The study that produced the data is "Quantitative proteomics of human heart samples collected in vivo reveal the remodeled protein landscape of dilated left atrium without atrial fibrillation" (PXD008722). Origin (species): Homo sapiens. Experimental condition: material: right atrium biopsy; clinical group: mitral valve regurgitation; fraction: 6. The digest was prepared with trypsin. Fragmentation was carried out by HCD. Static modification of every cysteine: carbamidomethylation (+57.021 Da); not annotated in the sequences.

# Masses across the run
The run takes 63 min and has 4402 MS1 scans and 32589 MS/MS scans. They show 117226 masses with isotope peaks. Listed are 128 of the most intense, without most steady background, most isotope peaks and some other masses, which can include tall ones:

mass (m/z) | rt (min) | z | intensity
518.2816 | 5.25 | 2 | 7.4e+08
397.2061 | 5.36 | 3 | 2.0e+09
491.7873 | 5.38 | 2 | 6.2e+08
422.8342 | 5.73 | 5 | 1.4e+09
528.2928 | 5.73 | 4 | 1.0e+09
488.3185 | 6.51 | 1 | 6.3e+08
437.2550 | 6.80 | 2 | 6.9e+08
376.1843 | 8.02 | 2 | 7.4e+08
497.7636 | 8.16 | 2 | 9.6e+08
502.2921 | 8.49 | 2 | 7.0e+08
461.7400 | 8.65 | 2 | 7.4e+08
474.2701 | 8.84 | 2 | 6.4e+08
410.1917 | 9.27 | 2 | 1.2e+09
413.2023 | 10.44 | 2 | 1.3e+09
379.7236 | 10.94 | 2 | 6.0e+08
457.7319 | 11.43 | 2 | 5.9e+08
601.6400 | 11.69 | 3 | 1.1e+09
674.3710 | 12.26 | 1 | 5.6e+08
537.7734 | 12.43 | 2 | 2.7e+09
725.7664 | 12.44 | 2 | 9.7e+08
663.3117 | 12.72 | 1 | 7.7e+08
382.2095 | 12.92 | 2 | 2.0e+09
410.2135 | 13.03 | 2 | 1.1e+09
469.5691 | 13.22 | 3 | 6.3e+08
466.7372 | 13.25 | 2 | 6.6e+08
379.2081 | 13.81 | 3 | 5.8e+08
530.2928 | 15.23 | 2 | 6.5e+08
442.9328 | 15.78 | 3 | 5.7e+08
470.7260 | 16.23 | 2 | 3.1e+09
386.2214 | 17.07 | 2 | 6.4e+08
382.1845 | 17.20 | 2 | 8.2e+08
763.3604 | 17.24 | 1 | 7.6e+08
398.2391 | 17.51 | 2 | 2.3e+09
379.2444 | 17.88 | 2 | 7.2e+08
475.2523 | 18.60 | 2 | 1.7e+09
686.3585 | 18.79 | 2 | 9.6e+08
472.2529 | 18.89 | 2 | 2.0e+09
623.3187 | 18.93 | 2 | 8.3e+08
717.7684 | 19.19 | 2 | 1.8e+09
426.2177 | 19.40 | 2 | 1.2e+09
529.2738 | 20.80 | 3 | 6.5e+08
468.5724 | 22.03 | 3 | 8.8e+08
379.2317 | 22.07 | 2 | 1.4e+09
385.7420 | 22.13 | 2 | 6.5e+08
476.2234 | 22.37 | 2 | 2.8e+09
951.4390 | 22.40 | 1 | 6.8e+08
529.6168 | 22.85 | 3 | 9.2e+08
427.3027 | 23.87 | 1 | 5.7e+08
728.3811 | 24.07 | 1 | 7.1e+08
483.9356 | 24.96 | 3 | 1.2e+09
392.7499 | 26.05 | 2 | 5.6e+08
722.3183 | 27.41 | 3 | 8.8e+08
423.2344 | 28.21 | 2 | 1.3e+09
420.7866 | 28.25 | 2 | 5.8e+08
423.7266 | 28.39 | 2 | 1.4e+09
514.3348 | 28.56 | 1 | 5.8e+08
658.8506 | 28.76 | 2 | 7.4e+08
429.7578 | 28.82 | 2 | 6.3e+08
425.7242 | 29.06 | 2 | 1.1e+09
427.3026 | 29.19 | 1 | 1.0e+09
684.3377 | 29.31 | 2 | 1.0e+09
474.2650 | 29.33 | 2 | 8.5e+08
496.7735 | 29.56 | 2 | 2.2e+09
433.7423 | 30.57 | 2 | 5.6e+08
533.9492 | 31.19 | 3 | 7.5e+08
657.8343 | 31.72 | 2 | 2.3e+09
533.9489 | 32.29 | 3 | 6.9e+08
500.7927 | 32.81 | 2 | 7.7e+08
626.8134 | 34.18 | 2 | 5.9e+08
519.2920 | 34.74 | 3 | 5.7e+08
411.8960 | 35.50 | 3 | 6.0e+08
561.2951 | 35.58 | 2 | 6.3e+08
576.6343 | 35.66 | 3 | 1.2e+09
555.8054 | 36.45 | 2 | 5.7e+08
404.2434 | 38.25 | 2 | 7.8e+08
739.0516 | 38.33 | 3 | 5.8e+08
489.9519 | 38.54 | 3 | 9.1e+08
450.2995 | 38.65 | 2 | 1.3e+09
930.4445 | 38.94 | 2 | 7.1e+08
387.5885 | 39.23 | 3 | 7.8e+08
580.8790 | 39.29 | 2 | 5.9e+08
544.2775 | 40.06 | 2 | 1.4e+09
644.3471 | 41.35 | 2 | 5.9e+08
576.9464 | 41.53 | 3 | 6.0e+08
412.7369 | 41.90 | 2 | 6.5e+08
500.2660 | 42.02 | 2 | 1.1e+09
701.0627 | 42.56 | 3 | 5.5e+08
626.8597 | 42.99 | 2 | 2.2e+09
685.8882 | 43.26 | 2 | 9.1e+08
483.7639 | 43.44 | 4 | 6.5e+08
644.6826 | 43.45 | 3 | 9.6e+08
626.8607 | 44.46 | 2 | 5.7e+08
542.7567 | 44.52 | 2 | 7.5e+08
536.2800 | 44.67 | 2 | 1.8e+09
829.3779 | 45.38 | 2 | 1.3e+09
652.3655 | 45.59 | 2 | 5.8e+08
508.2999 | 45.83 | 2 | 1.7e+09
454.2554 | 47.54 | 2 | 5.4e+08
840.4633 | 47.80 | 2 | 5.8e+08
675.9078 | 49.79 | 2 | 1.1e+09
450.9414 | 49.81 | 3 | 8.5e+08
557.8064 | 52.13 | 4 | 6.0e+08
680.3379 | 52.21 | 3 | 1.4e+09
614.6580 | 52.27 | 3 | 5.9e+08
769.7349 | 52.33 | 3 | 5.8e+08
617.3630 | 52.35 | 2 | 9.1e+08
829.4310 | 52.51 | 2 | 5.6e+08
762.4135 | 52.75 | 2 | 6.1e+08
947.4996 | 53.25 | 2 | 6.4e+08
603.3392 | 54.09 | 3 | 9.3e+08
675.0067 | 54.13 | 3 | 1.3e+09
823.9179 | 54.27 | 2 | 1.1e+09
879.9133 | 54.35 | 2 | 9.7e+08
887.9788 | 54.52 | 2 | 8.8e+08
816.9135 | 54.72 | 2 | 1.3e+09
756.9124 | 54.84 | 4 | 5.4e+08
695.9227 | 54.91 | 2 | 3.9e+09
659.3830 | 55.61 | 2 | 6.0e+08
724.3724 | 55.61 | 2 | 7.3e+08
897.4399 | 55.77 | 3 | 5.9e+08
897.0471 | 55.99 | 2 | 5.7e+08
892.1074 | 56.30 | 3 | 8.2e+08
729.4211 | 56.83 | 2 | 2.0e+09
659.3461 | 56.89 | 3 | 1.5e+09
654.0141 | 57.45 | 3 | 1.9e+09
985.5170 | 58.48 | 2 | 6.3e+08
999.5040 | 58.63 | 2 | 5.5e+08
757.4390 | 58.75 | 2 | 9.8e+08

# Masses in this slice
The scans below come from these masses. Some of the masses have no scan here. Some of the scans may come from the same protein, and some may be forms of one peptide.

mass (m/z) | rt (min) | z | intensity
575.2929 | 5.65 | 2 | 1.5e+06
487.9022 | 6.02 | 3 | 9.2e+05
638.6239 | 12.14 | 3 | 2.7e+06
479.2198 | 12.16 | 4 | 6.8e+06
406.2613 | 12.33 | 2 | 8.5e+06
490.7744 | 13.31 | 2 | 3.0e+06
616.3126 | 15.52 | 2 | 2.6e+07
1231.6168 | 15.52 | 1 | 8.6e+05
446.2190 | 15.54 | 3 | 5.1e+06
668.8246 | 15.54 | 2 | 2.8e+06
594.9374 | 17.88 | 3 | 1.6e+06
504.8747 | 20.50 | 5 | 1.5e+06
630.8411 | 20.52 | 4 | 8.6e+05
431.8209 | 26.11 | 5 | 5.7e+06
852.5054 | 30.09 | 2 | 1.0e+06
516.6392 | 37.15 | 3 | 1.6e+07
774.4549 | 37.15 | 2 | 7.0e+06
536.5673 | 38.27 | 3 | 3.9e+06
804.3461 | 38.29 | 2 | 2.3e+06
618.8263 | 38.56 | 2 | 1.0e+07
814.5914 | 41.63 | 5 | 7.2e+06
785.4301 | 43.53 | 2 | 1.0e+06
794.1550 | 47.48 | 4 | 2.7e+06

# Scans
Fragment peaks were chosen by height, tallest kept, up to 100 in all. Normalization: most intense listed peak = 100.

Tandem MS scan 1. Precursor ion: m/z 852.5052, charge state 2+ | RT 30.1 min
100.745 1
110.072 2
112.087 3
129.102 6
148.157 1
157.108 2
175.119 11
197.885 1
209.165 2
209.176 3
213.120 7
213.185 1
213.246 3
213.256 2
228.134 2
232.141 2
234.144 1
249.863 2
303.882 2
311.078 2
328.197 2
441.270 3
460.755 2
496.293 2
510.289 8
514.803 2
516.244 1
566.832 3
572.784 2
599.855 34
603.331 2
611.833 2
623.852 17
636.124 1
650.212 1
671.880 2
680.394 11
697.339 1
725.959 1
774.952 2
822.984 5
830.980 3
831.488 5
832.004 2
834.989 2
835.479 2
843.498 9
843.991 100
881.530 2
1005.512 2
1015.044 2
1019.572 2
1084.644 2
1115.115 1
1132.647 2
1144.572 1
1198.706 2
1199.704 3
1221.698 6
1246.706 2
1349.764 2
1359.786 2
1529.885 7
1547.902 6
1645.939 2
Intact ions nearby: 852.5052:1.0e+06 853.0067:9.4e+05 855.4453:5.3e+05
Ion assignments: y1 = 175.119, y2 = 232.141, y10 = 1084.644, y11 = 1221.698, y12 = 1349.764, y14 = 1547.902, b8^2 = 460.755, b9 = 1019.572, b9^2 = 510.289, b10 = 1132.647, b10^2 = 566.832, b11 = 1246.706, b11^2 = 623.852, b12 = 1359.786, b12^2 = 680.394, b14 = 1529.885, y1-H2O = 157.108, y3-NH3 = 328.197, b5-NH3 = 603.331, b12-NH3^2 = 671.880, parent-H2O^2 = 843.498, parent-NH3^2 = 843.991, internal VQ = 228.134, imm(H) = 110.072, imm(R-NH3) = 112.087
Rank 1: RVVQHSNVVINLIGR
Assignment confidence: high, 99%
Competing matches: none close
Source protein: NADH dehydrogenase [ubiquinone] 1 alpha subcomplex subunit 9, mitochondrial (NDUFA9, Q16795)

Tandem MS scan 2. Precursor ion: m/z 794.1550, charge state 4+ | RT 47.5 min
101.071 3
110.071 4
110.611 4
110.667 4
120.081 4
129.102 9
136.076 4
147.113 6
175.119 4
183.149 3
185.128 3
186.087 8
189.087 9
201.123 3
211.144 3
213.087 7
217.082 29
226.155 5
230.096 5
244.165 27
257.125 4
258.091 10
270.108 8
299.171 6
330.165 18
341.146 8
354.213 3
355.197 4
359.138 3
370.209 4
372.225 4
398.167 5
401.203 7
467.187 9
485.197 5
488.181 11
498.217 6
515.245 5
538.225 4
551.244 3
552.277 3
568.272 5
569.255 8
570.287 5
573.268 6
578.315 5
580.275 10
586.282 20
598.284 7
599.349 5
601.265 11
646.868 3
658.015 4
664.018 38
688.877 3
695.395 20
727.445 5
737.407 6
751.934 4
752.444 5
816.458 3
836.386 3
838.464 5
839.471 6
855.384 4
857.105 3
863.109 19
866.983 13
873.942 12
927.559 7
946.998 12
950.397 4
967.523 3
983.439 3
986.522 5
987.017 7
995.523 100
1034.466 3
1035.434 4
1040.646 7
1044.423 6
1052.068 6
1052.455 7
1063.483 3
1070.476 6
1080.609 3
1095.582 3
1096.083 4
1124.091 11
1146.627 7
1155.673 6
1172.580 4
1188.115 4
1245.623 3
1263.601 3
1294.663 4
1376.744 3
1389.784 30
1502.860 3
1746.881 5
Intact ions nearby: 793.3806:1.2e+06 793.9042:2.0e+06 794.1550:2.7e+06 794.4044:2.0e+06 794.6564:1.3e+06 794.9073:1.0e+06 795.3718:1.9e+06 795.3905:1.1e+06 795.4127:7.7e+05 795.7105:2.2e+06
Ion assignments: y1 = 147.113, y2 = 244.165, y3 = 372.225, y5 = 599.349, y6 = 727.445, y8 = 927.559, y9 = 1040.646, y10 = 1155.673, y11^2 = 646.868, y12 = 1389.784, y12^2 = 695.395, y13 = 1502.860, y13^2 = 751.934, y14^2 = 816.458, y15^2 = 866.983, y16^2 = 946.998, y17^2 = 995.523, y17^3 = 664.018, y18^2 = 1052.068, y19^2 = 1095.582, y20^2 = 1124.091, y22^2 = 1188.115, y24^3 = 863.109, b2 = 217.082, b3 = 330.165, b4 = 401.203, b5 = 515.245, b6 = 586.282, b9 = 855.384, b11 = 983.439, b12 = 1070.476, y1-H2O = 129.102, y2-H2O = 226.155, y3-H2O = 354.213, y3-NH3 = 355.197, y17-H2O^2 = 986.522, y17-NH3^2 = 987.017, b5-NH3 = 498.217, b6-H2O = 568.272, b6-NH3 = 569.255, b12-H2O = 1052.455, a2 = 189.087, internal LP-CO = 183.149, internal IA = 185.128, internal AN = 186.087, internal SL = 201.123, internal LP = 211.144, internal PD = 213.087, internal PC-CO = 230.096, internal ANA = 257.125, internal PC = 258.091, internal PDG = 270.108, internal IAN = 299.171, internal APDG = 341.146, internal PCT = 359.138, internal IANA = 370.209, internal NAPD = 398.167, internal PDGAGS = 485.197, internal PCTE = 488.181, internal PCTEL = 601.265, imm(Q) = 101.071, imm(H) = 110.071, y19^2+i = 1096.083
Rank 1: SEIANAPDGAGSLPCTELPHDLSLKNIQPK isolated at M+1
Assignment confidence: high, 99%
Competing matches: none close
Source protein: Reticulon-4 (RTN4, Q9NQC3)

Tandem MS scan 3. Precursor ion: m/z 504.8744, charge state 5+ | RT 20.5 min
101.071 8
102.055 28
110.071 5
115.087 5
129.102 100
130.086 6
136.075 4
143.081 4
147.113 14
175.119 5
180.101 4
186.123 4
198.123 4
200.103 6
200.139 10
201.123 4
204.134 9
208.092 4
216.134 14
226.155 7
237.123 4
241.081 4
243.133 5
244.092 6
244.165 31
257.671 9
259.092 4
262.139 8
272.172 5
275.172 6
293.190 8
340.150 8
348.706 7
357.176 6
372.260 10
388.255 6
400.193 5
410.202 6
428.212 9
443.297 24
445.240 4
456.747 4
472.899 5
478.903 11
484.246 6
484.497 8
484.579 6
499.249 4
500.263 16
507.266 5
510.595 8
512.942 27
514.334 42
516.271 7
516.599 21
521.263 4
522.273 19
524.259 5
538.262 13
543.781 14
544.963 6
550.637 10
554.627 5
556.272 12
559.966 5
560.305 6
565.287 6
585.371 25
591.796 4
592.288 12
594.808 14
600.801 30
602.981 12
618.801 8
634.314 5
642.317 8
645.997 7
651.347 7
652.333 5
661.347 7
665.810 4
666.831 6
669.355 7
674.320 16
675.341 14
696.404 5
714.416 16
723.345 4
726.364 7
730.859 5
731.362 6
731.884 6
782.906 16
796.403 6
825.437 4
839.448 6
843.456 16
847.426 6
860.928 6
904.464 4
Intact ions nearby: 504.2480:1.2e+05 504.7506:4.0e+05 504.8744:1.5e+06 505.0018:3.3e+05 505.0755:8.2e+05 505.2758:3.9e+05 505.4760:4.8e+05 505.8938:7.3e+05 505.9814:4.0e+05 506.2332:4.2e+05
Ion assignments: y1 = 147.113, y2 = 244.165, y3 = 372.260, y4 = 443.297, y5 = 514.334, y5^2 = 257.671, y6 = 585.371, y6^2 = 293.190, y7 = 714.416, y8 = 843.456, b2 = 216.134, b14^2 = 726.364, b14^3 = 484.579, b15^2 = 782.906, b15^3 = 522.273, b16^2 = 839.448, b16^3 = 559.966, b17^3 = 602.981, b18^3 = 645.997, y1-H2O = 129.102, y1-NH3 = 130.086, y2-H2O = 226.155, y7-H2O = 696.404, y7-H2O^2 = 348.706, y8-H2O = 825.437, b2-H2O = 198.123, internal GEG = 244.092, internal GEGR = 400.193, internal PSSNL = 499.249, imm(E) = 102.055, b16^3+i = 560.305
Rank 1: SKGEGRPPEKPSSNLLEEAAAKPK
Assignment confidence: high, 99%
Competing matches: none close
Source protein: [F-actin]-monooxygenase MICAL3 (MICAL3, Q7RTP6)

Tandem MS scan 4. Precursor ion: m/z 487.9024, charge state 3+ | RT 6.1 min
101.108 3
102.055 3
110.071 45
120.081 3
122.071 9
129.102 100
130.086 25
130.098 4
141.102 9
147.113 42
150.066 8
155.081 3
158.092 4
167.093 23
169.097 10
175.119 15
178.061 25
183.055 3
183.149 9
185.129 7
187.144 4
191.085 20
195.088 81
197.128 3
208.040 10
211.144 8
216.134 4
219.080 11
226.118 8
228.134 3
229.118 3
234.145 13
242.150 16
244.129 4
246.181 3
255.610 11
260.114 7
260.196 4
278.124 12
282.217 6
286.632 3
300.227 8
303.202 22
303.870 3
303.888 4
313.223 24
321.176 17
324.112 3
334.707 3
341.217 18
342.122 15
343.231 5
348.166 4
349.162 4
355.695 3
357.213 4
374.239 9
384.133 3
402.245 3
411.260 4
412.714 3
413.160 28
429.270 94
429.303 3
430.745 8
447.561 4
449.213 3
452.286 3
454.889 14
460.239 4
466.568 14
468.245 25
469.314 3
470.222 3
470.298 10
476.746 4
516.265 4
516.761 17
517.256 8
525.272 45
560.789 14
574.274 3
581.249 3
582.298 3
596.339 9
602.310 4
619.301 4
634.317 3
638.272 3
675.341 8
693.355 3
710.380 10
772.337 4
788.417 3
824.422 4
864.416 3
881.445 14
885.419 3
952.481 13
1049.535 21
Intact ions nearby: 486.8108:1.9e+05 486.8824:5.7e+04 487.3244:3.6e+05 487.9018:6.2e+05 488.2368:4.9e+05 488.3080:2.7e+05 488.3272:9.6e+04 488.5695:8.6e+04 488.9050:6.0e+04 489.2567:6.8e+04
Ion assignments: y1 = 147.113, y2 = 234.145, y3 = 321.176, y4 = 468.245, y5 = 596.339, y6 = 710.380, y6^2 = 355.695, y7 = 824.422, y7^2 = 412.714, y8 = 881.445, y9 = 952.481, y9^2 = 476.746, y10 = 1049.535, y10^2 = 525.272, y11^2 = 560.789, b2 = 195.088, b3 = 342.122, b4 = 413.160, b5^2 = 255.610, b6 = 581.249, b7 = 638.272, y1-H2O = 129.102, y1-NH3 = 130.086, y2-H2O = 216.134, y6-NH3 = 693.355, y8-NH3 = 864.416, y10-H2O^2 = 516.265, y10-NH3^2 = 516.761, b3-CH4SO = 278.124, b3-H2O = 324.112, b4-CH4SO = 349.162, b7-CH4SO = 574.274, a2 = 167.093, parent-CH4SO^3 = 466.568, internal AP-CO = 141.102, internal AP = 169.097, internal M(+15.99)A-CO = 191.085, internal M(+15.99)A = 219.080, internal PAG = 226.118, internal PAGNNK = 582.298, imm(K) = 101.108, imm(H) = 110.071, imm(F) = 120.081
Rank 1: GHM(+15.99)APAGNNKFSSK
Assignment confidence: high, 99%
Competing matches: none close
Source protein: Nuclease EXOG, mitochondrial (EXOG, Q9Y2C4)

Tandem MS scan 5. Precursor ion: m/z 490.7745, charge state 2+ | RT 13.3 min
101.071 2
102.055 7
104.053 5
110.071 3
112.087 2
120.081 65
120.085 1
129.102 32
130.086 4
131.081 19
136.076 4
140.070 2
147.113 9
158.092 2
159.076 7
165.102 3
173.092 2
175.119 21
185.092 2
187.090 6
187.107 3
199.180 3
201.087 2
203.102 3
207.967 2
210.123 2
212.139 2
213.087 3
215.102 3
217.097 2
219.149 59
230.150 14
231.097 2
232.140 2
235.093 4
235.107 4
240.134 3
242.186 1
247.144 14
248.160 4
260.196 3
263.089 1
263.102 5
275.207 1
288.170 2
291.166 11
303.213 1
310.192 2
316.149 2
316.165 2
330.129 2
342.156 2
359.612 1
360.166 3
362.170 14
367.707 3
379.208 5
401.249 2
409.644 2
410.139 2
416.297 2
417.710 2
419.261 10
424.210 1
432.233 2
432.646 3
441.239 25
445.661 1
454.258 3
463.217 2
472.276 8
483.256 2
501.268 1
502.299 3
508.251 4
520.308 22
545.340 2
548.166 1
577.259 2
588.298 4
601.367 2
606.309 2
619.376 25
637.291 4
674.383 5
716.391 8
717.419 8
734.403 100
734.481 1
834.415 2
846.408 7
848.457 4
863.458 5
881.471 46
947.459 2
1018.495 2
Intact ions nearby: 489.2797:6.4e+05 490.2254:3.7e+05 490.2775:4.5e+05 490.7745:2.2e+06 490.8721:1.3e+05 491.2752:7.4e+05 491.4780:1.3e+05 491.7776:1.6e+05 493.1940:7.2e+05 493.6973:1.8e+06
Ion assignments: y1 = 147.113, y3 = 291.166, y4 = 419.261, y5 = 520.308, y6 = 619.376, y6^2 = 310.192, y7 = 734.403, y7^2 = 367.707, y8 = 881.471, y8^2 = 441.239, b2 = 247.144, b3 = 362.170, y1-H2O = 129.102, y1-NH3 = 130.086, y4-H2O = 401.249, y5-H2O = 502.299, y6-H2O = 601.367, y7-H2O = 716.391, y8-H2O = 863.458, y8-H2O^2 = 432.233, a2 = 219.149, internal DV-CO = 187.107, internal TK-H2O = 212.139, internal DV = 215.102, internal TK = 230.150, internal FD-CO = 235.107, internal FD = 263.102, internal DVT = 316.149, internal FDVT = 463.217, imm(F) = 120.081
Rank 1: VFDVTKGSK
Assignment confidence: high, 99%
Competing matches: none close
Source protein: Membrane-associated progesterone receptor component 2 (PGRMC2, O15173)

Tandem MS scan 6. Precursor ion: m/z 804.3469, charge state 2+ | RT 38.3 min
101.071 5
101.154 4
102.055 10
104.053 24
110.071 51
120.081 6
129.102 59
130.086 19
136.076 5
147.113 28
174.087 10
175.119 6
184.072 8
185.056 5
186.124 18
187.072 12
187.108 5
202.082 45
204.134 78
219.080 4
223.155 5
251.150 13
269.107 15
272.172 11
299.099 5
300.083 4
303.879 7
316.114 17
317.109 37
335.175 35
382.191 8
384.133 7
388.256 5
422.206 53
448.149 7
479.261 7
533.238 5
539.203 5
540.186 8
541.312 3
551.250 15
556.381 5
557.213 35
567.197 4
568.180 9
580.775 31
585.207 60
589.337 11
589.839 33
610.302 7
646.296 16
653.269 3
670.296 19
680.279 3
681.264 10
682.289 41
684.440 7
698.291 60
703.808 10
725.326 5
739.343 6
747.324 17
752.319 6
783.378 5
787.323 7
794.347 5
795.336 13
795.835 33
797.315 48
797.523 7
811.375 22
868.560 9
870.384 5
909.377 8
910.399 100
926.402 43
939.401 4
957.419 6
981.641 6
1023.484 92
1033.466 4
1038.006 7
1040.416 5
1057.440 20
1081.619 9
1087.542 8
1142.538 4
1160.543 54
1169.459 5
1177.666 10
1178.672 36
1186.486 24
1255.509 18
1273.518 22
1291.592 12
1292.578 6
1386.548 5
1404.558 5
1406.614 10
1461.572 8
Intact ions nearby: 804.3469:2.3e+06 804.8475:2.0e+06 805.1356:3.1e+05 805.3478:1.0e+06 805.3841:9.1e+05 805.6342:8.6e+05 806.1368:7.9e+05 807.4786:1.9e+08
Ion assignments: y1 = 147.113, y2 = 204.134, y3 = 335.175, y4 = 422.206, y5 = 551.250, y6 = 682.289, y7 = 797.315, y8 = 910.399, y9 = 1023.484, y10 = 1160.543, y10^2 = 580.775, y11 = 1291.592, y11^2 = 646.296, y12 = 1406.614, y12^2 = 703.808, y13^2 = 747.324, b2 = 202.082, b3 = 317.109, b4 = 448.149, b5 = 585.207, b6 = 698.291, b7 = 811.375, b8 = 926.402, b9 = 1057.440, b10 = 1186.486, b11 = 1273.518, b12 = 1404.558, b13 = 1461.572, y1-H2O = 129.102, y1-NH3 = 130.086, y2-H2O = 186.124, y2-NH3 = 187.108, y5-H2O = 533.238, y10-H2O = 1142.538, b2-H2O = 184.072, b2-NH3 = 185.056, b3-H2O = 299.099, b3-NH3 = 300.083, b5-H2O = 567.197, b5-NH3 = 568.180, b6-H2O = 680.279, b6-NH3 = 681.264, b7-NH3 = 794.347, b8-NH3 = 909.377, b9-NH3 = 1040.416, b10-NH3 = 1169.459, b11-H2O = 1255.509, b12-H2O = 1386.548, a2 = 174.087, a5 = 557.213, a6 = 670.296, a7 = 783.378, parent-H2O^2 = 795.336, parent-NH3^2 = 795.835, internal SM = 219.080, internal HL-CO = 223.155, internal HL = 251.150, internal MH = 269.107, internal MHL = 382.191, internal DMH = 384.133, internal HLLD = 479.261, imm(E) = 102.055, imm(M) = 104.053, imm(H) = 110.071
Rank 1: NSDMHLLDMESMGK
Assignment confidence: high, 99%
Competing matches: none close
Source protein: Rab GTPase-activating protein 1-like (RABGAP1L, Q5R372)

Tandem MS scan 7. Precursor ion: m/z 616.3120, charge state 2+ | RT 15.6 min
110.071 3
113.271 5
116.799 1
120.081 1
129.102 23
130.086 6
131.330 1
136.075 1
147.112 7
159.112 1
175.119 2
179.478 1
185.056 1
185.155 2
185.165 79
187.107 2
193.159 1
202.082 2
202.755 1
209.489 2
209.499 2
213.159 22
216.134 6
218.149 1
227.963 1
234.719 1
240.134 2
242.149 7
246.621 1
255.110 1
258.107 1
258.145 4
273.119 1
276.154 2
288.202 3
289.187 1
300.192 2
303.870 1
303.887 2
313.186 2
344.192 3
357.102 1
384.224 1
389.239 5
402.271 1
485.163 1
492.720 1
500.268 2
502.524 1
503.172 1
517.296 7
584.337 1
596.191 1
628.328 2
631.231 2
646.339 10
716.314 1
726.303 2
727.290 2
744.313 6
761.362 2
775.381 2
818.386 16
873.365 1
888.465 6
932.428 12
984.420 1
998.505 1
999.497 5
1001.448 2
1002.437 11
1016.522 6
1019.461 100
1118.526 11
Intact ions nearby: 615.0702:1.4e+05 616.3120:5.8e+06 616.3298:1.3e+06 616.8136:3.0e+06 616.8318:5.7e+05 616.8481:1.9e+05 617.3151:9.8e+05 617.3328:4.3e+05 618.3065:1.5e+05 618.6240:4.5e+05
Ion assignments: y1 = 147.112, y2 = 276.154, y3 = 389.239, y4 = 517.296, y5 = 646.339, y6 = 761.362, y7 = 818.386, y8 = 932.428, y9 = 1019.461, y10 = 1118.526, b2 = 213.159, b3 = 300.192, y1-H2O = 129.102, y1-NH3 = 130.086, y2-H2O = 258.145, y4-NH3 = 500.268, y5-H2O = 628.328, y9-H2O = 1001.448, y9-NH3 = 1002.437, a2 = 185.165, internal VS-CO = 159.112, internal VS = 187.107, internal SN = 202.082, internal QL = 242.149, internal EQ = 258.107
Rank 1: IVSNGDEQLEK
Assignment confidence: high, 99%
Competing matches: none close
Source protein: Rab GTPase-activating protein 1-like (RABGAP1L, Q5R372)
Probably co-isolated: SKQLEEDIAAK, 2+, precursor 616.33. Ions: b2 = 216.134, y2 = 218.149, y3 = 289.187, b3 = 344.192, y4 = 402.271, y7 = 775.381, y8 = 888.465, y9 = 1016.522

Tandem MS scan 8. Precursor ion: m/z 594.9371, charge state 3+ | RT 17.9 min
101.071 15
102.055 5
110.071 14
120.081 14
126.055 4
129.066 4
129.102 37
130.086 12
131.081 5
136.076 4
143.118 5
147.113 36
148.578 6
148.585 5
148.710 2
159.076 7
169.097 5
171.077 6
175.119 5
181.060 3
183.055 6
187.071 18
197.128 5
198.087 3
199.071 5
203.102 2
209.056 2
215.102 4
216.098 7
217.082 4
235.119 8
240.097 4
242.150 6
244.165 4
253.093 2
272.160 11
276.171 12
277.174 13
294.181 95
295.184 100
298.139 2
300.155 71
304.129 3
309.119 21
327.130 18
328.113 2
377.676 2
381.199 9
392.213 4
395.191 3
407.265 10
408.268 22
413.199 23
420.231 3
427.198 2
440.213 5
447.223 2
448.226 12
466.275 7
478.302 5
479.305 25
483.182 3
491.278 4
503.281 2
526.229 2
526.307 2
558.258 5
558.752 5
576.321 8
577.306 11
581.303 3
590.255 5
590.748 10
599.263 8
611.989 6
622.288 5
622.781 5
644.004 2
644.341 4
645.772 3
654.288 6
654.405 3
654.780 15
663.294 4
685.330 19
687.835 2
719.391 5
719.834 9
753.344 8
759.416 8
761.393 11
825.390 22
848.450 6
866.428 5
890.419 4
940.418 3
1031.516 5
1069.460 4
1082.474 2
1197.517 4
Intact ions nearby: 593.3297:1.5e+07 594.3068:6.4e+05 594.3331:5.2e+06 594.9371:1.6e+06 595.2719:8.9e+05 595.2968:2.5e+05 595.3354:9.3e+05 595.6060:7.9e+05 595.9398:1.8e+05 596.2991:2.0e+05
Ion assignments: y1 = 147.113, y3 = 466.275, y4 = 581.303, y6 = 825.390, y6^2 = 413.199, y7 = 940.418, y8 = 1069.460, y9 = 1197.517, y9^2 = 599.263, y10^2 = 663.294, y11^2 = 719.834, b2 = 217.082, y1-H2O = 129.102, y1-NH3 = 130.086, y6-CH4SO = 761.393, y6-CH4SO^2 = 381.199, y8-H2O^2 = 526.229, y9-H2O^2 = 590.255, y9-NH3^2 = 590.748, y10-H2O^2 = 654.288, y10-NH3^2 = 654.780, y11-CH4SO^2 = 687.835, b2-H2O = 199.071, b3-H2O = 327.130, b3-NH3 = 328.113, b4-H2O = 440.213, a1 = 102.055, imm(Q) = 101.071, imm(Y) = 136.076
Rank 1: ESQLQQEDPM(+15.99)DRYK
Assignment confidence: high, 99%
Competing matches: none close
Source protein: Rab GTPase-activating protein 1-like (RABGAP1L, Q5R372)

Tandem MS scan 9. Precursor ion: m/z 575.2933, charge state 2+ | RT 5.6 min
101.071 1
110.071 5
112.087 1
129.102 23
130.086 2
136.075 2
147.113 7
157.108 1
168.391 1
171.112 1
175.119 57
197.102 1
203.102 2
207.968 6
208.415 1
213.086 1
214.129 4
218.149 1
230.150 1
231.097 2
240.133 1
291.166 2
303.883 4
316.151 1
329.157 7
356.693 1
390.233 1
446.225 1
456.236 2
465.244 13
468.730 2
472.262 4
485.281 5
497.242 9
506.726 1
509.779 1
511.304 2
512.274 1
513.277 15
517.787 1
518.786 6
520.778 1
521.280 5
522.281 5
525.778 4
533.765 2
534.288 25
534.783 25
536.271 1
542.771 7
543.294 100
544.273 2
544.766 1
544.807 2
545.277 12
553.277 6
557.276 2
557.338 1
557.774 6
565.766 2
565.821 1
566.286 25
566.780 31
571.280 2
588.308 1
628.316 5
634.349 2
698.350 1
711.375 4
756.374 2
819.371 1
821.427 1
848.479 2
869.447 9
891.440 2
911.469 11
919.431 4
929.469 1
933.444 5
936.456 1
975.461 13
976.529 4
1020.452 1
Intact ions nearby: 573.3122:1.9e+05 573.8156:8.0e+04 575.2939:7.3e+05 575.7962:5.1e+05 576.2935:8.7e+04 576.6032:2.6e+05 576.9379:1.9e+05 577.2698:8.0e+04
Ion assignments: y1 = 175.119, y6 = 821.427, y7 = 936.456, y7^2 = 468.730, b2 = 214.129, b3 = 329.157, b5 = 571.280, b7 = 819.371, b8 = 975.461, y1-H2O = 157.108, y7-NH3 = 919.431, b2-NH3 = 197.102, b5-H2O = 553.277, b8-CH4SO = 911.469, parent-CH4SO^2 = 543.294, parent-H2O^2 = 566.286, parent-NH3^2 = 566.780, imm(R-NH3) = 112.087
Rank 1: GRDLETM(+15.99)RR
Assignment confidence: fairly high, 95%
Competing matches: none close
Source protein: Importin subunit alpha-3 (KPNA4, O00629)

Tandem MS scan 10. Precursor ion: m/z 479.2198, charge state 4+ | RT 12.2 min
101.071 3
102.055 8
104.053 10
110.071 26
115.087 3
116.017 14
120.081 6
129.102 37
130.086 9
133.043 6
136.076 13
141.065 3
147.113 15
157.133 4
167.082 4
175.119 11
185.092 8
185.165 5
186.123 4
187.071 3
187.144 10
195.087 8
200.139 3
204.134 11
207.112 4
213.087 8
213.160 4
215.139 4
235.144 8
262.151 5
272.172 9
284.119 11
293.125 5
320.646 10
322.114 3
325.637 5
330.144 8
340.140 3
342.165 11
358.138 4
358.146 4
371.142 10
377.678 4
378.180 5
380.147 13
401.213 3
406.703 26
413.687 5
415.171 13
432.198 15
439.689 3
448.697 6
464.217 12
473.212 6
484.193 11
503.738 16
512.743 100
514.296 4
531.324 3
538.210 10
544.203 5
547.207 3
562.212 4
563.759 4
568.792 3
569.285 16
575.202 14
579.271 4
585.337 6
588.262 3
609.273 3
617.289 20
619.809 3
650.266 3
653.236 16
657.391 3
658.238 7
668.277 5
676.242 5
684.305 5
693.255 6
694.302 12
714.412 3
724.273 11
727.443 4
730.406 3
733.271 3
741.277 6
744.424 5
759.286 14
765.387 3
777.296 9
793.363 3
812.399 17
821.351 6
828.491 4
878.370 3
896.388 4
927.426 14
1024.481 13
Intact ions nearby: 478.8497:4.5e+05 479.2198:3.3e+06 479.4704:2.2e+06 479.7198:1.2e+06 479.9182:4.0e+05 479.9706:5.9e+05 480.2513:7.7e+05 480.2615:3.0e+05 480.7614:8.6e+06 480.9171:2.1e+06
Ion assignments: y1 = 147.113, y2 = 204.134, y7 = 812.399, y7^2 = 406.703, y8 = 927.426, y8^2 = 464.217, y9 = 1024.481, y9^2 = 512.743, y9^3 = 342.165, y10^2 = 569.285, y11^2 = 619.809, b2 = 195.087, b3 = 358.146, b4 = 415.171, b5 = 575.202, b7 = 777.296, y1-H2O = 129.102, y1-NH3 = 130.086, y2-H2O = 186.123, y9-H2O^2 = 503.738, b3-H2O = 340.140, b6-H2O = 658.238, b7-H2O = 759.286, b7-H2O^2 = 380.147, a5 = 547.207, internal PD-CO = 185.092, internal EG = 187.071, internal TL-CO = 187.144, internal PD = 213.087, internal TL = 215.139, imm(E) = 102.055, imm(H) = 110.071, imm(C(cam)) = 133.043, imm(Y) = 136.076
Rank 1: HGYGCTTLPDGHREEGK
Assignment confidence: high, 99%
Competing matches: none close
Source protein: Junctophilin-2 (JPH2, Q9BR39)

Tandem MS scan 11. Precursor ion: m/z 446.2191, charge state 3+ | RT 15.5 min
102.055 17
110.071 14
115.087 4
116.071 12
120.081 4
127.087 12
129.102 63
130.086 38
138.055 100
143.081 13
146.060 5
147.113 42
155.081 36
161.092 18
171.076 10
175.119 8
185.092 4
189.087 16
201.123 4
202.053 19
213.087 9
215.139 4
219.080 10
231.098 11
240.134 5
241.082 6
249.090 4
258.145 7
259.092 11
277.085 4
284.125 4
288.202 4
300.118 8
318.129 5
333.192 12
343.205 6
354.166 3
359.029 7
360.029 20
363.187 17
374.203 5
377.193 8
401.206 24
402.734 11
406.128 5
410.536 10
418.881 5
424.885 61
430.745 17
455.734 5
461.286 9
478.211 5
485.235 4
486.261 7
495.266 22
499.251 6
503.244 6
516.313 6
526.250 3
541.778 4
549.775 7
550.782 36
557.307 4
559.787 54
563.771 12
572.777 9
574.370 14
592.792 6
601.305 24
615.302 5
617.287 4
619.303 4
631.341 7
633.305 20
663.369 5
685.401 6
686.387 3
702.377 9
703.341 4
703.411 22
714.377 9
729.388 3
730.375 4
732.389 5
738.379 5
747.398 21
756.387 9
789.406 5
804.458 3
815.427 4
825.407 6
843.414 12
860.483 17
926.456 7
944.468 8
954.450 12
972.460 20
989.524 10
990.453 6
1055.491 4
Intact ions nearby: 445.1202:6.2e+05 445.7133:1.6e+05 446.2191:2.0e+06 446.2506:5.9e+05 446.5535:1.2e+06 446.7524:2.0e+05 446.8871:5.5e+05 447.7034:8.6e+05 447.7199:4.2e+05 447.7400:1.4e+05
Ion assignments: y1 = 147.113, y3 = 363.187, y4 = 478.211, y6 = 747.398, y6^2 = 374.203, y7 = 860.483, y7^2 = 430.745, y8 = 989.524, y8^2 = 495.266, y9^2 = 559.787, y10^2 = 633.305, b2 = 219.080, y1-H2O = 129.102, y1-NH3 = 130.086, y2-H2O = 258.145, y4-NH3^2 = 231.098, y5-NH3 = 617.287, y6-H2O = 729.388, y6-NH3 = 730.375, y8-H2O^2 = 486.261, y9-H2O^2 = 550.782, y10-CH4SO^2 = 601.305, b2-CH4SO = 155.081, b3-CH4SO = 284.125, b5-CH4SO = 526.250, parent-CH4SO^3 = 424.885, internal M(+15.99)EE = 406.128, imm(E) = 102.055
Rank 1: AM(+15.99)EEILRDSEK
Assignment confidence: high, 99%
Competing matches: none close
Source protein: Rab GTPase-activating protein 1-like (RABGAP1L, Q5R372)

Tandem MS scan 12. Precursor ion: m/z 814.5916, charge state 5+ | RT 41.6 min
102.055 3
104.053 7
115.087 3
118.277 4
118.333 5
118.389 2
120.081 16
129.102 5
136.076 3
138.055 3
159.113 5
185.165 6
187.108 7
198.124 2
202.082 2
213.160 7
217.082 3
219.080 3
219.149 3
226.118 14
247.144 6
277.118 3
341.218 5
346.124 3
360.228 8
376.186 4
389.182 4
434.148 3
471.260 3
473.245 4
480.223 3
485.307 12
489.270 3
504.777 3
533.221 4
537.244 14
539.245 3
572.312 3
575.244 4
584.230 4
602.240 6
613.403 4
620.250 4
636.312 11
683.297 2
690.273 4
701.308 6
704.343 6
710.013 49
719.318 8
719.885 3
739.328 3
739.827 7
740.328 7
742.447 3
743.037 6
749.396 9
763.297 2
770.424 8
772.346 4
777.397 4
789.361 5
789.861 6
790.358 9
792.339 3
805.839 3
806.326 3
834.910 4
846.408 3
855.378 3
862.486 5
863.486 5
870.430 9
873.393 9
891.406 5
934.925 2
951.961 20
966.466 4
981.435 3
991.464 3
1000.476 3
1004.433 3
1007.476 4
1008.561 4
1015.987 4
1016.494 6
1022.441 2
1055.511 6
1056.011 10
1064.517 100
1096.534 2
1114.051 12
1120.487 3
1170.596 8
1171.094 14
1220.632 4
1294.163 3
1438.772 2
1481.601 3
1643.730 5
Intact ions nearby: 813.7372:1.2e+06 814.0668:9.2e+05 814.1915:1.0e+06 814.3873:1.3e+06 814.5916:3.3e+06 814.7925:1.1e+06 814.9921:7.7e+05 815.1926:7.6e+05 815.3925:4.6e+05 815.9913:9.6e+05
Ion assignments: y4 = 485.307, y5 = 613.403, y6 = 742.447, y8^2 = 504.777, y12 = 1438.772, y12^2 = 719.885, y13^2 = 777.397, y14^2 = 834.910, y15^2 = 870.430, y16^2 = 951.961, y17^2 = 1015.987, y18^2 = 1064.517, y18^3 = 710.013, y19^2 = 1114.051, y19^3 = 743.037, y20^2 = 1170.596, b2 = 187.108, b6 = 533.221, b7 = 620.250, b8 = 719.318, b9 = 790.358, b10 = 891.406, b11 = 1022.441, b15 = 1481.601, y1-H2O = 129.102, y17-NH3^2 = 1007.476, y18-H2O^2 = 1055.511, y18-NH3^2 = 1056.011, b3-H2O = 226.118, b7-H2O = 602.240, b8-H2O = 701.308, b9-H2O = 772.346, b10-H2O = 873.393, b11-H2O = 1004.433, a2 = 159.113, internal VL-CO = 185.165, internal NS = 202.082, internal VL = 213.160, internal SE = 217.082, internal FV-CO = 219.149, internal FV = 247.144, internal EF = 277.118, internal SEE = 346.124, internal FVL = 360.228, internal EFV = 376.186, internal PQY = 389.182, internal EFVL = 489.270, internal PQYAD = 575.244, internal PQYADD = 690.273, imm(E) = 102.055, imm(M) = 104.053, imm(F) = 120.081, imm(Y) = 136.076, y17^2+i = 1016.494, y20^2+i = 1171.094
Rank 1: VSGSSDSVATMNSEEFVLVPQYADDNSTKHEEKPQLK isolated at M+2
Assignment confidence: high, 99%
Competing matches: none close
Source protein: Rab GTPase-activating protein 1-like (RABGAP1L, Q5R372)

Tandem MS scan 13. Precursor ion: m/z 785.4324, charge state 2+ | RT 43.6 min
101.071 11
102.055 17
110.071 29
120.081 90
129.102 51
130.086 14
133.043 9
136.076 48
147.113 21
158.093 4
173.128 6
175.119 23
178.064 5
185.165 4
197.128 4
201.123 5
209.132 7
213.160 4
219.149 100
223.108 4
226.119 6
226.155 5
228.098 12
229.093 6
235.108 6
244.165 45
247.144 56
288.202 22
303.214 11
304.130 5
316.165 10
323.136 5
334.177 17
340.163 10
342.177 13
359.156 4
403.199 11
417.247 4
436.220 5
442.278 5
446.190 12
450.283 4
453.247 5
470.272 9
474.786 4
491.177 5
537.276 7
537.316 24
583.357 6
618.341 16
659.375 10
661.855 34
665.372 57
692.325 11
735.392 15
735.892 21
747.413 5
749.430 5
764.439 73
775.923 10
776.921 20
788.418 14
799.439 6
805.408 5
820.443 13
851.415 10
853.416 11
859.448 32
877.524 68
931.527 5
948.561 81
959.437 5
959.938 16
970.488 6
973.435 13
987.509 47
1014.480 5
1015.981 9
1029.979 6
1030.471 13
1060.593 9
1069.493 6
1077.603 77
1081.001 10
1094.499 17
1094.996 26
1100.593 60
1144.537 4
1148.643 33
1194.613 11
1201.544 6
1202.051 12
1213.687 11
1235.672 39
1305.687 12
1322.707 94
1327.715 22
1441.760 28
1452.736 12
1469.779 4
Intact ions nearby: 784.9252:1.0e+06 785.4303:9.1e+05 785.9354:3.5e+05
Ion assignments: y1 = 147.113, y2 = 303.214, y3 = 450.283, y4 = 537.316, y5 = 665.372, y6 = 764.439, y7 = 877.524, y8 = 948.561, y8^2 = 474.786, y9 = 1077.603, y10 = 1148.643, y11 = 1235.672, y11^2 = 618.341, y12 = 1322.707, y12^2 = 661.855, y13 = 1469.779, y13^2 = 735.392, b2 = 247.144, b3 = 334.177, b7 = 692.325, b8 = 805.408, y1-H2O = 129.102, y1-NH3 = 130.086, y6-NH3 = 747.413, y12-NH3 = 1305.687, y13-NH3 = 1452.736, b3-H2O = 316.165, b4-H2O = 403.199, a2 = 219.149, parent-H2O^2 = 775.923, internal LV-CO = 185.165, internal LV = 213.160, internal FS = 235.108, internal SAEA = 359.156, imm(Q) = 101.071, imm(E) = 102.055, imm(F) = 120.081, y13^2+i = 735.892
Rank 1: VFSSAEALVQSFRK isolated at M+1
Assignment confidence: fairly high, 90%
Competing matches: none close
Source protein: Ubiquitin-protein ligase E3A (UBE3A, Q05086)

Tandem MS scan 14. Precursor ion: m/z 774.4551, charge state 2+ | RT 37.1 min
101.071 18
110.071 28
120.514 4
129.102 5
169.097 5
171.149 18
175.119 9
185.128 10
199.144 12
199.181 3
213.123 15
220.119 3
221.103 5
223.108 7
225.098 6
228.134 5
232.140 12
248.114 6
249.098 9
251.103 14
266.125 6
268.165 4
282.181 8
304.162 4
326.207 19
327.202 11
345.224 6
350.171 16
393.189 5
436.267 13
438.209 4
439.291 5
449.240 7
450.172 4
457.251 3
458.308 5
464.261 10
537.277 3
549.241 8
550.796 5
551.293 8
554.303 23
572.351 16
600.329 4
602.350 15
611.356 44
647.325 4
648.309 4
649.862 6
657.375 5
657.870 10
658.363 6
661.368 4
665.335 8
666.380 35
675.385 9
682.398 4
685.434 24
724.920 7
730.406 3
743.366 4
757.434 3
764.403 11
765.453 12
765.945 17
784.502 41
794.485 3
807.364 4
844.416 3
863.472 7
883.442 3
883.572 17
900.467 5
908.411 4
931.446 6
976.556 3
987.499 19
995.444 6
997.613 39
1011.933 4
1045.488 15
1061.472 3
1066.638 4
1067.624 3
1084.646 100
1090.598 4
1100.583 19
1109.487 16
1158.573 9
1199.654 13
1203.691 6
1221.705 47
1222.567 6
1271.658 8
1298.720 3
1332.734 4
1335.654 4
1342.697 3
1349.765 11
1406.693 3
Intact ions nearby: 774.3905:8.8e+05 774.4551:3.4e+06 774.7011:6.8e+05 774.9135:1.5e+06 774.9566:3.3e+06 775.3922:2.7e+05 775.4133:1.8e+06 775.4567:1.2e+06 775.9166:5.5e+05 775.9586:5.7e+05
Against scan 1, this peptide measures about 156.10 Da lighter. Shared peaks include that scan's y1, y2, y10, y11 and y12. Shifted by that mass, divided by the ion's charge: scan 1's b9 to 863.472 (b8 here), b10 to 976.556 (b9 here), b11 to 1090.598 (b10 here), b12 to 1203.691 (b11 here), b12^2 to 602.350 (b11^2 here).
Ion assignments: y1 = 175.119, y2 = 232.140, y3 = 345.224, y4 = 458.308, y5 = 572.351, y6 = 685.434, y7 = 784.502, y8 = 883.572, y9 = 997.613, y10 = 1084.646, y11 = 1221.705, y11^2 = 611.356, y12 = 1349.765, y12^2 = 675.385, y13^2 = 724.920, b2 = 199.144, b3 = 327.202, b4 = 464.261, b5 = 551.293, b6 = 665.335, b7 = 764.403, b8 = 863.472, b9 = 976.556, b10 = 1090.598, b11 = 1203.691, b11^2 = 602.350, y10-H2O = 1066.638, y10-NH3 = 1067.624, y12-NH3 = 1332.734, y12-H2O^2 = 666.380, b6-H2O = 647.325, b6-NH3 = 648.309, a2 = 171.149, a4 = 436.267, parent-H2O^2 = 765.453, parent-NH3^2 = 765.945, internal HS = 225.098, internal VQ = 228.134, internal QH = 266.125, internal HSNV = 438.209, imm(Q) = 101.071, imm(H) = 110.071
Rank 1: VVQHSNVVINLIGR
Assignment confidence: high, 99%
Competing matches: none close
Source protein: NADH dehydrogenase [ubiquinone] 1 alpha subcomplex subunit 9, mitochondrial (NDUFA9, Q16795)

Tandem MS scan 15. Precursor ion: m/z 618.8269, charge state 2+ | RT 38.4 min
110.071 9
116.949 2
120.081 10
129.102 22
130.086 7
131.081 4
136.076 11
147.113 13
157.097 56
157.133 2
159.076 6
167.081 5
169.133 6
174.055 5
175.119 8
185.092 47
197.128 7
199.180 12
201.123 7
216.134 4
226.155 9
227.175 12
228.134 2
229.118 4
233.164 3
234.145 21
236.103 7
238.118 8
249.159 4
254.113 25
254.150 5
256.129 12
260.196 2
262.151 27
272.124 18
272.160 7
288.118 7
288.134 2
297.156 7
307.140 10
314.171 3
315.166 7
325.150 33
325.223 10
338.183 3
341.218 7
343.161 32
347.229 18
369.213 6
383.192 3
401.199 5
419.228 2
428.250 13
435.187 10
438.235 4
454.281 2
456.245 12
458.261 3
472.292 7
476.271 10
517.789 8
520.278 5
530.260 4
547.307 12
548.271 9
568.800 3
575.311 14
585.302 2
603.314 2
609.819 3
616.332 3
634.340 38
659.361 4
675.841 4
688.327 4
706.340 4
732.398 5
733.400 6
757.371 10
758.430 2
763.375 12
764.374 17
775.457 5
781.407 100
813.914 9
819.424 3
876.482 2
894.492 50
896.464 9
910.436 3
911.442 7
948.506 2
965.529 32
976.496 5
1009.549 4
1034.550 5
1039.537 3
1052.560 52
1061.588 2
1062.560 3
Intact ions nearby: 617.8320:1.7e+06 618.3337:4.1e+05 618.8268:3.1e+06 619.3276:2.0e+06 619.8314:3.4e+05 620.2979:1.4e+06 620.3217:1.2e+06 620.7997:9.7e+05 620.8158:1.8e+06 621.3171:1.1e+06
Ion assignments: y1 = 147.113, y2 = 234.145, y3 = 347.229, y4 = 476.271, y5 = 547.307, y6 = 634.340, y7 = 781.407, y8 = 894.492, y9 = 965.529, y10 = 1052.560, y11^2 = 575.311, b2 = 185.092, b3 = 272.124, b4 = 343.161, b5 = 456.245, b6 = 603.314, y1-H2O = 129.102, y1-NH3 = 130.086, y2-H2O = 216.134, y4-H2O = 458.261, y6-H2O = 616.332, y8-H2O = 876.482, y9-NH3 = 948.506, y10-H2O = 1034.550, b2-H2O = 167.081, b3-H2O = 254.113, b4-H2O = 325.150, b5-H2O = 438.235, b6-H2O = 585.302, a2 = 157.097, a4 = 315.166, a5 = 428.250, parent-H2O^2 = 609.819, internal SA-CO = 131.081, internal SA = 159.076, internal LS = 201.123, internal PSA-H2O = 238.118, internal SAI-H2O = 254.150, internal PSA = 256.129, internal SAI = 272.160, internal SAE = 288.118, internal AEL = 314.171, internal PSAI = 369.213, internal SAIF = 419.228, internal FSAE = 435.187, imm(F) = 120.081
Rank 1: SPSAIFSAELSK
Assignment confidence: high, 99%
Competing matches: none close
Source protein: Reticulon-4 (RTN4, Q9NQC3)

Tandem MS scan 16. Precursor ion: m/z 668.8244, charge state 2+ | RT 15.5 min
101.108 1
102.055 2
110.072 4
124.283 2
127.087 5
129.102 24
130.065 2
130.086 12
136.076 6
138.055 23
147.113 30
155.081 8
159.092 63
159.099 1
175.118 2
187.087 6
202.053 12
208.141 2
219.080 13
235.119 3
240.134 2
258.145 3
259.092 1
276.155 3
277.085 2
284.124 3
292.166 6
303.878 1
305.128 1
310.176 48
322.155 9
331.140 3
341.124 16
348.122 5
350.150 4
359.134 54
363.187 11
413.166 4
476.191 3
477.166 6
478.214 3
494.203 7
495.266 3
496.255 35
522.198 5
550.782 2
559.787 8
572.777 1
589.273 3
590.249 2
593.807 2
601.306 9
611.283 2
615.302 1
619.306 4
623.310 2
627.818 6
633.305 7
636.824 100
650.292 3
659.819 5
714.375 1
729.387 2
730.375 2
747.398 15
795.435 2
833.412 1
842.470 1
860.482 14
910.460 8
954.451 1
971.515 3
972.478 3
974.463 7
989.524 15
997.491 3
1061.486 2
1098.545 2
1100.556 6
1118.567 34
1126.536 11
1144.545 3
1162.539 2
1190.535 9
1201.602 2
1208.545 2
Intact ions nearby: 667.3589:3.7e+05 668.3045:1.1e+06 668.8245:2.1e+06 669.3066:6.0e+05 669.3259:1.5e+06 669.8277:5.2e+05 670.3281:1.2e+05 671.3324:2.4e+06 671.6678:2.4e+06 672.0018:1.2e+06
The same neutral mass as scan 11, at another charge and at about the same time. Recurring here: that scan's y3, y4, y6, y7, y8, y8^2, y9^2 and y10^2.
Ion assignments: y1 = 147.113, y2 = 276.155, y3 = 363.187, y4 = 478.214, y6 = 747.398, y7 = 860.482, y8 = 989.524, y8^2 = 495.266, y9 = 1118.567, y9^2 = 559.787, y10^2 = 633.305, b2 = 219.080, b3 = 348.122, b4 = 477.166, b5 = 590.249, b8 = 974.463, b9 = 1061.486, b10 = 1190.535, y1-H2O = 129.102, y1-NH3 = 130.086, y2-H2O = 258.145, y6-H2O = 729.387, y6-NH3 = 730.375, y7-H2O = 842.470, y8-H2O = 971.515, y9-H2O = 1100.556, y9-H2O^2 = 550.782, y10-CH4SO = 1201.602, y10-CH4SO^2 = 601.306, b2-CH4SO = 155.081, b3-CH4SO = 284.124, b4-CH4SO = 413.166, b7-CH4SO = 795.435, b8-CH4SO = 910.460, b9-CH4SO = 997.491, b10-CH4SO = 1126.536, a10 = 1162.539, parent-CH4SO^2 = 636.824, parent-H2O^2 = 659.819, imm(K) = 101.108, imm(E) = 102.055
Rank 1: AM(+15.99)EEILRDSEK
Assignment confidence: high, 99%
Competing matches: none close
Source protein: Rab GTPase-activating protein 1-like (RABGAP1L, Q5R372)

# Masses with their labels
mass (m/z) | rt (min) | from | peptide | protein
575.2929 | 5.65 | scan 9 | GRDLETM(+15.99)RR | KPNA4
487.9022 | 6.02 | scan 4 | GHM(+15.99)APAGNNKFSSK | EXOG
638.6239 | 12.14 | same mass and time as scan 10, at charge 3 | HGYGCTTLPDGHREEGK | JPH2
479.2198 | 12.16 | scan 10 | HGYGCTTLPDGHREEGK | JPH2
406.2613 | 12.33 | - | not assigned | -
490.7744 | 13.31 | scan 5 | VFDVTKGSK | PGRMC2
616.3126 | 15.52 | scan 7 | IVSNGDEQLEK | RABGAP1L
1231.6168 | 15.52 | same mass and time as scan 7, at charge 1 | IVSNGDEQLEK | RABGAP1L
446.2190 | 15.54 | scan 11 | AM(+15.99)EEILRDSEK | RABGAP1L
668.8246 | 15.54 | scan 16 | AM(+15.99)EEILRDSEK | RABGAP1L
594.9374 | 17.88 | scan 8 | ESQLQQEDPM(+15.99)DRYK | RABGAP1L
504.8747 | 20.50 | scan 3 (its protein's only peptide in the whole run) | SKGEGRPPEKPSSNLLEEAAAKPK | MICAL3 (rests on one peptide)
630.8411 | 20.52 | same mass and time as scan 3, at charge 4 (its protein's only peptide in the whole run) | SKGEGRPPEKPSSNLLEEAAAKPK | MICAL3 (rests on one peptide)
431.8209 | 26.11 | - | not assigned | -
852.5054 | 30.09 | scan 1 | RVVQHSNVVINLIGR | NDUFA9
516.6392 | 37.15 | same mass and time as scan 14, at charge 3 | VVQHSNVVINLIGR | NDUFA9
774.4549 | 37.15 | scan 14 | VVQHSNVVINLIGR | NDUFA9
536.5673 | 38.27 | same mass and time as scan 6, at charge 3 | NSDMHLLDMESMGK | RABGAP1L
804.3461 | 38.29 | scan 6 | NSDMHLLDMESMGK | RABGAP1L
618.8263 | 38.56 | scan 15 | SPSAIFSAELSK | RTN4
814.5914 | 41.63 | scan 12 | VSGSSDSVATMNSEEFVLVPQYADDNSTKHEEKPQLK isolated at M+2 | RABGAP1L
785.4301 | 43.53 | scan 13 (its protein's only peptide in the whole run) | VFSSAEALVQSFRK isolated at M+1 | UBE3A (rests on one peptide)
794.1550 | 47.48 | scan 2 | SEIANAPDGAGSLPCTELPHDLSLKNIQPK isolated at M+1 | RTN4

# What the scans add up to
- Scans 1 and 14: 2 peptides of NADH dehydrogenase [ubiquinone] 1 alpha subcomplex subunit 9, mitochondrial (NDUFA9, Q16795). These scans cover residues 118-132 of its 377 residues.
- Scans 2 and 15: 2 peptides of Reticulon-4 (RTN4, Q9NQC3). These scans cover residues 898-927 and 991-1002 of its 1192 residues.
- Scans 6, 7, 8, 11, 12 and 16: 5 peptides of Rab GTPase-activating protein 1-like (RABGAP1L, Q5R372). These scans cover residues 10-68, 343-356 and 798-811 of its 815 residues.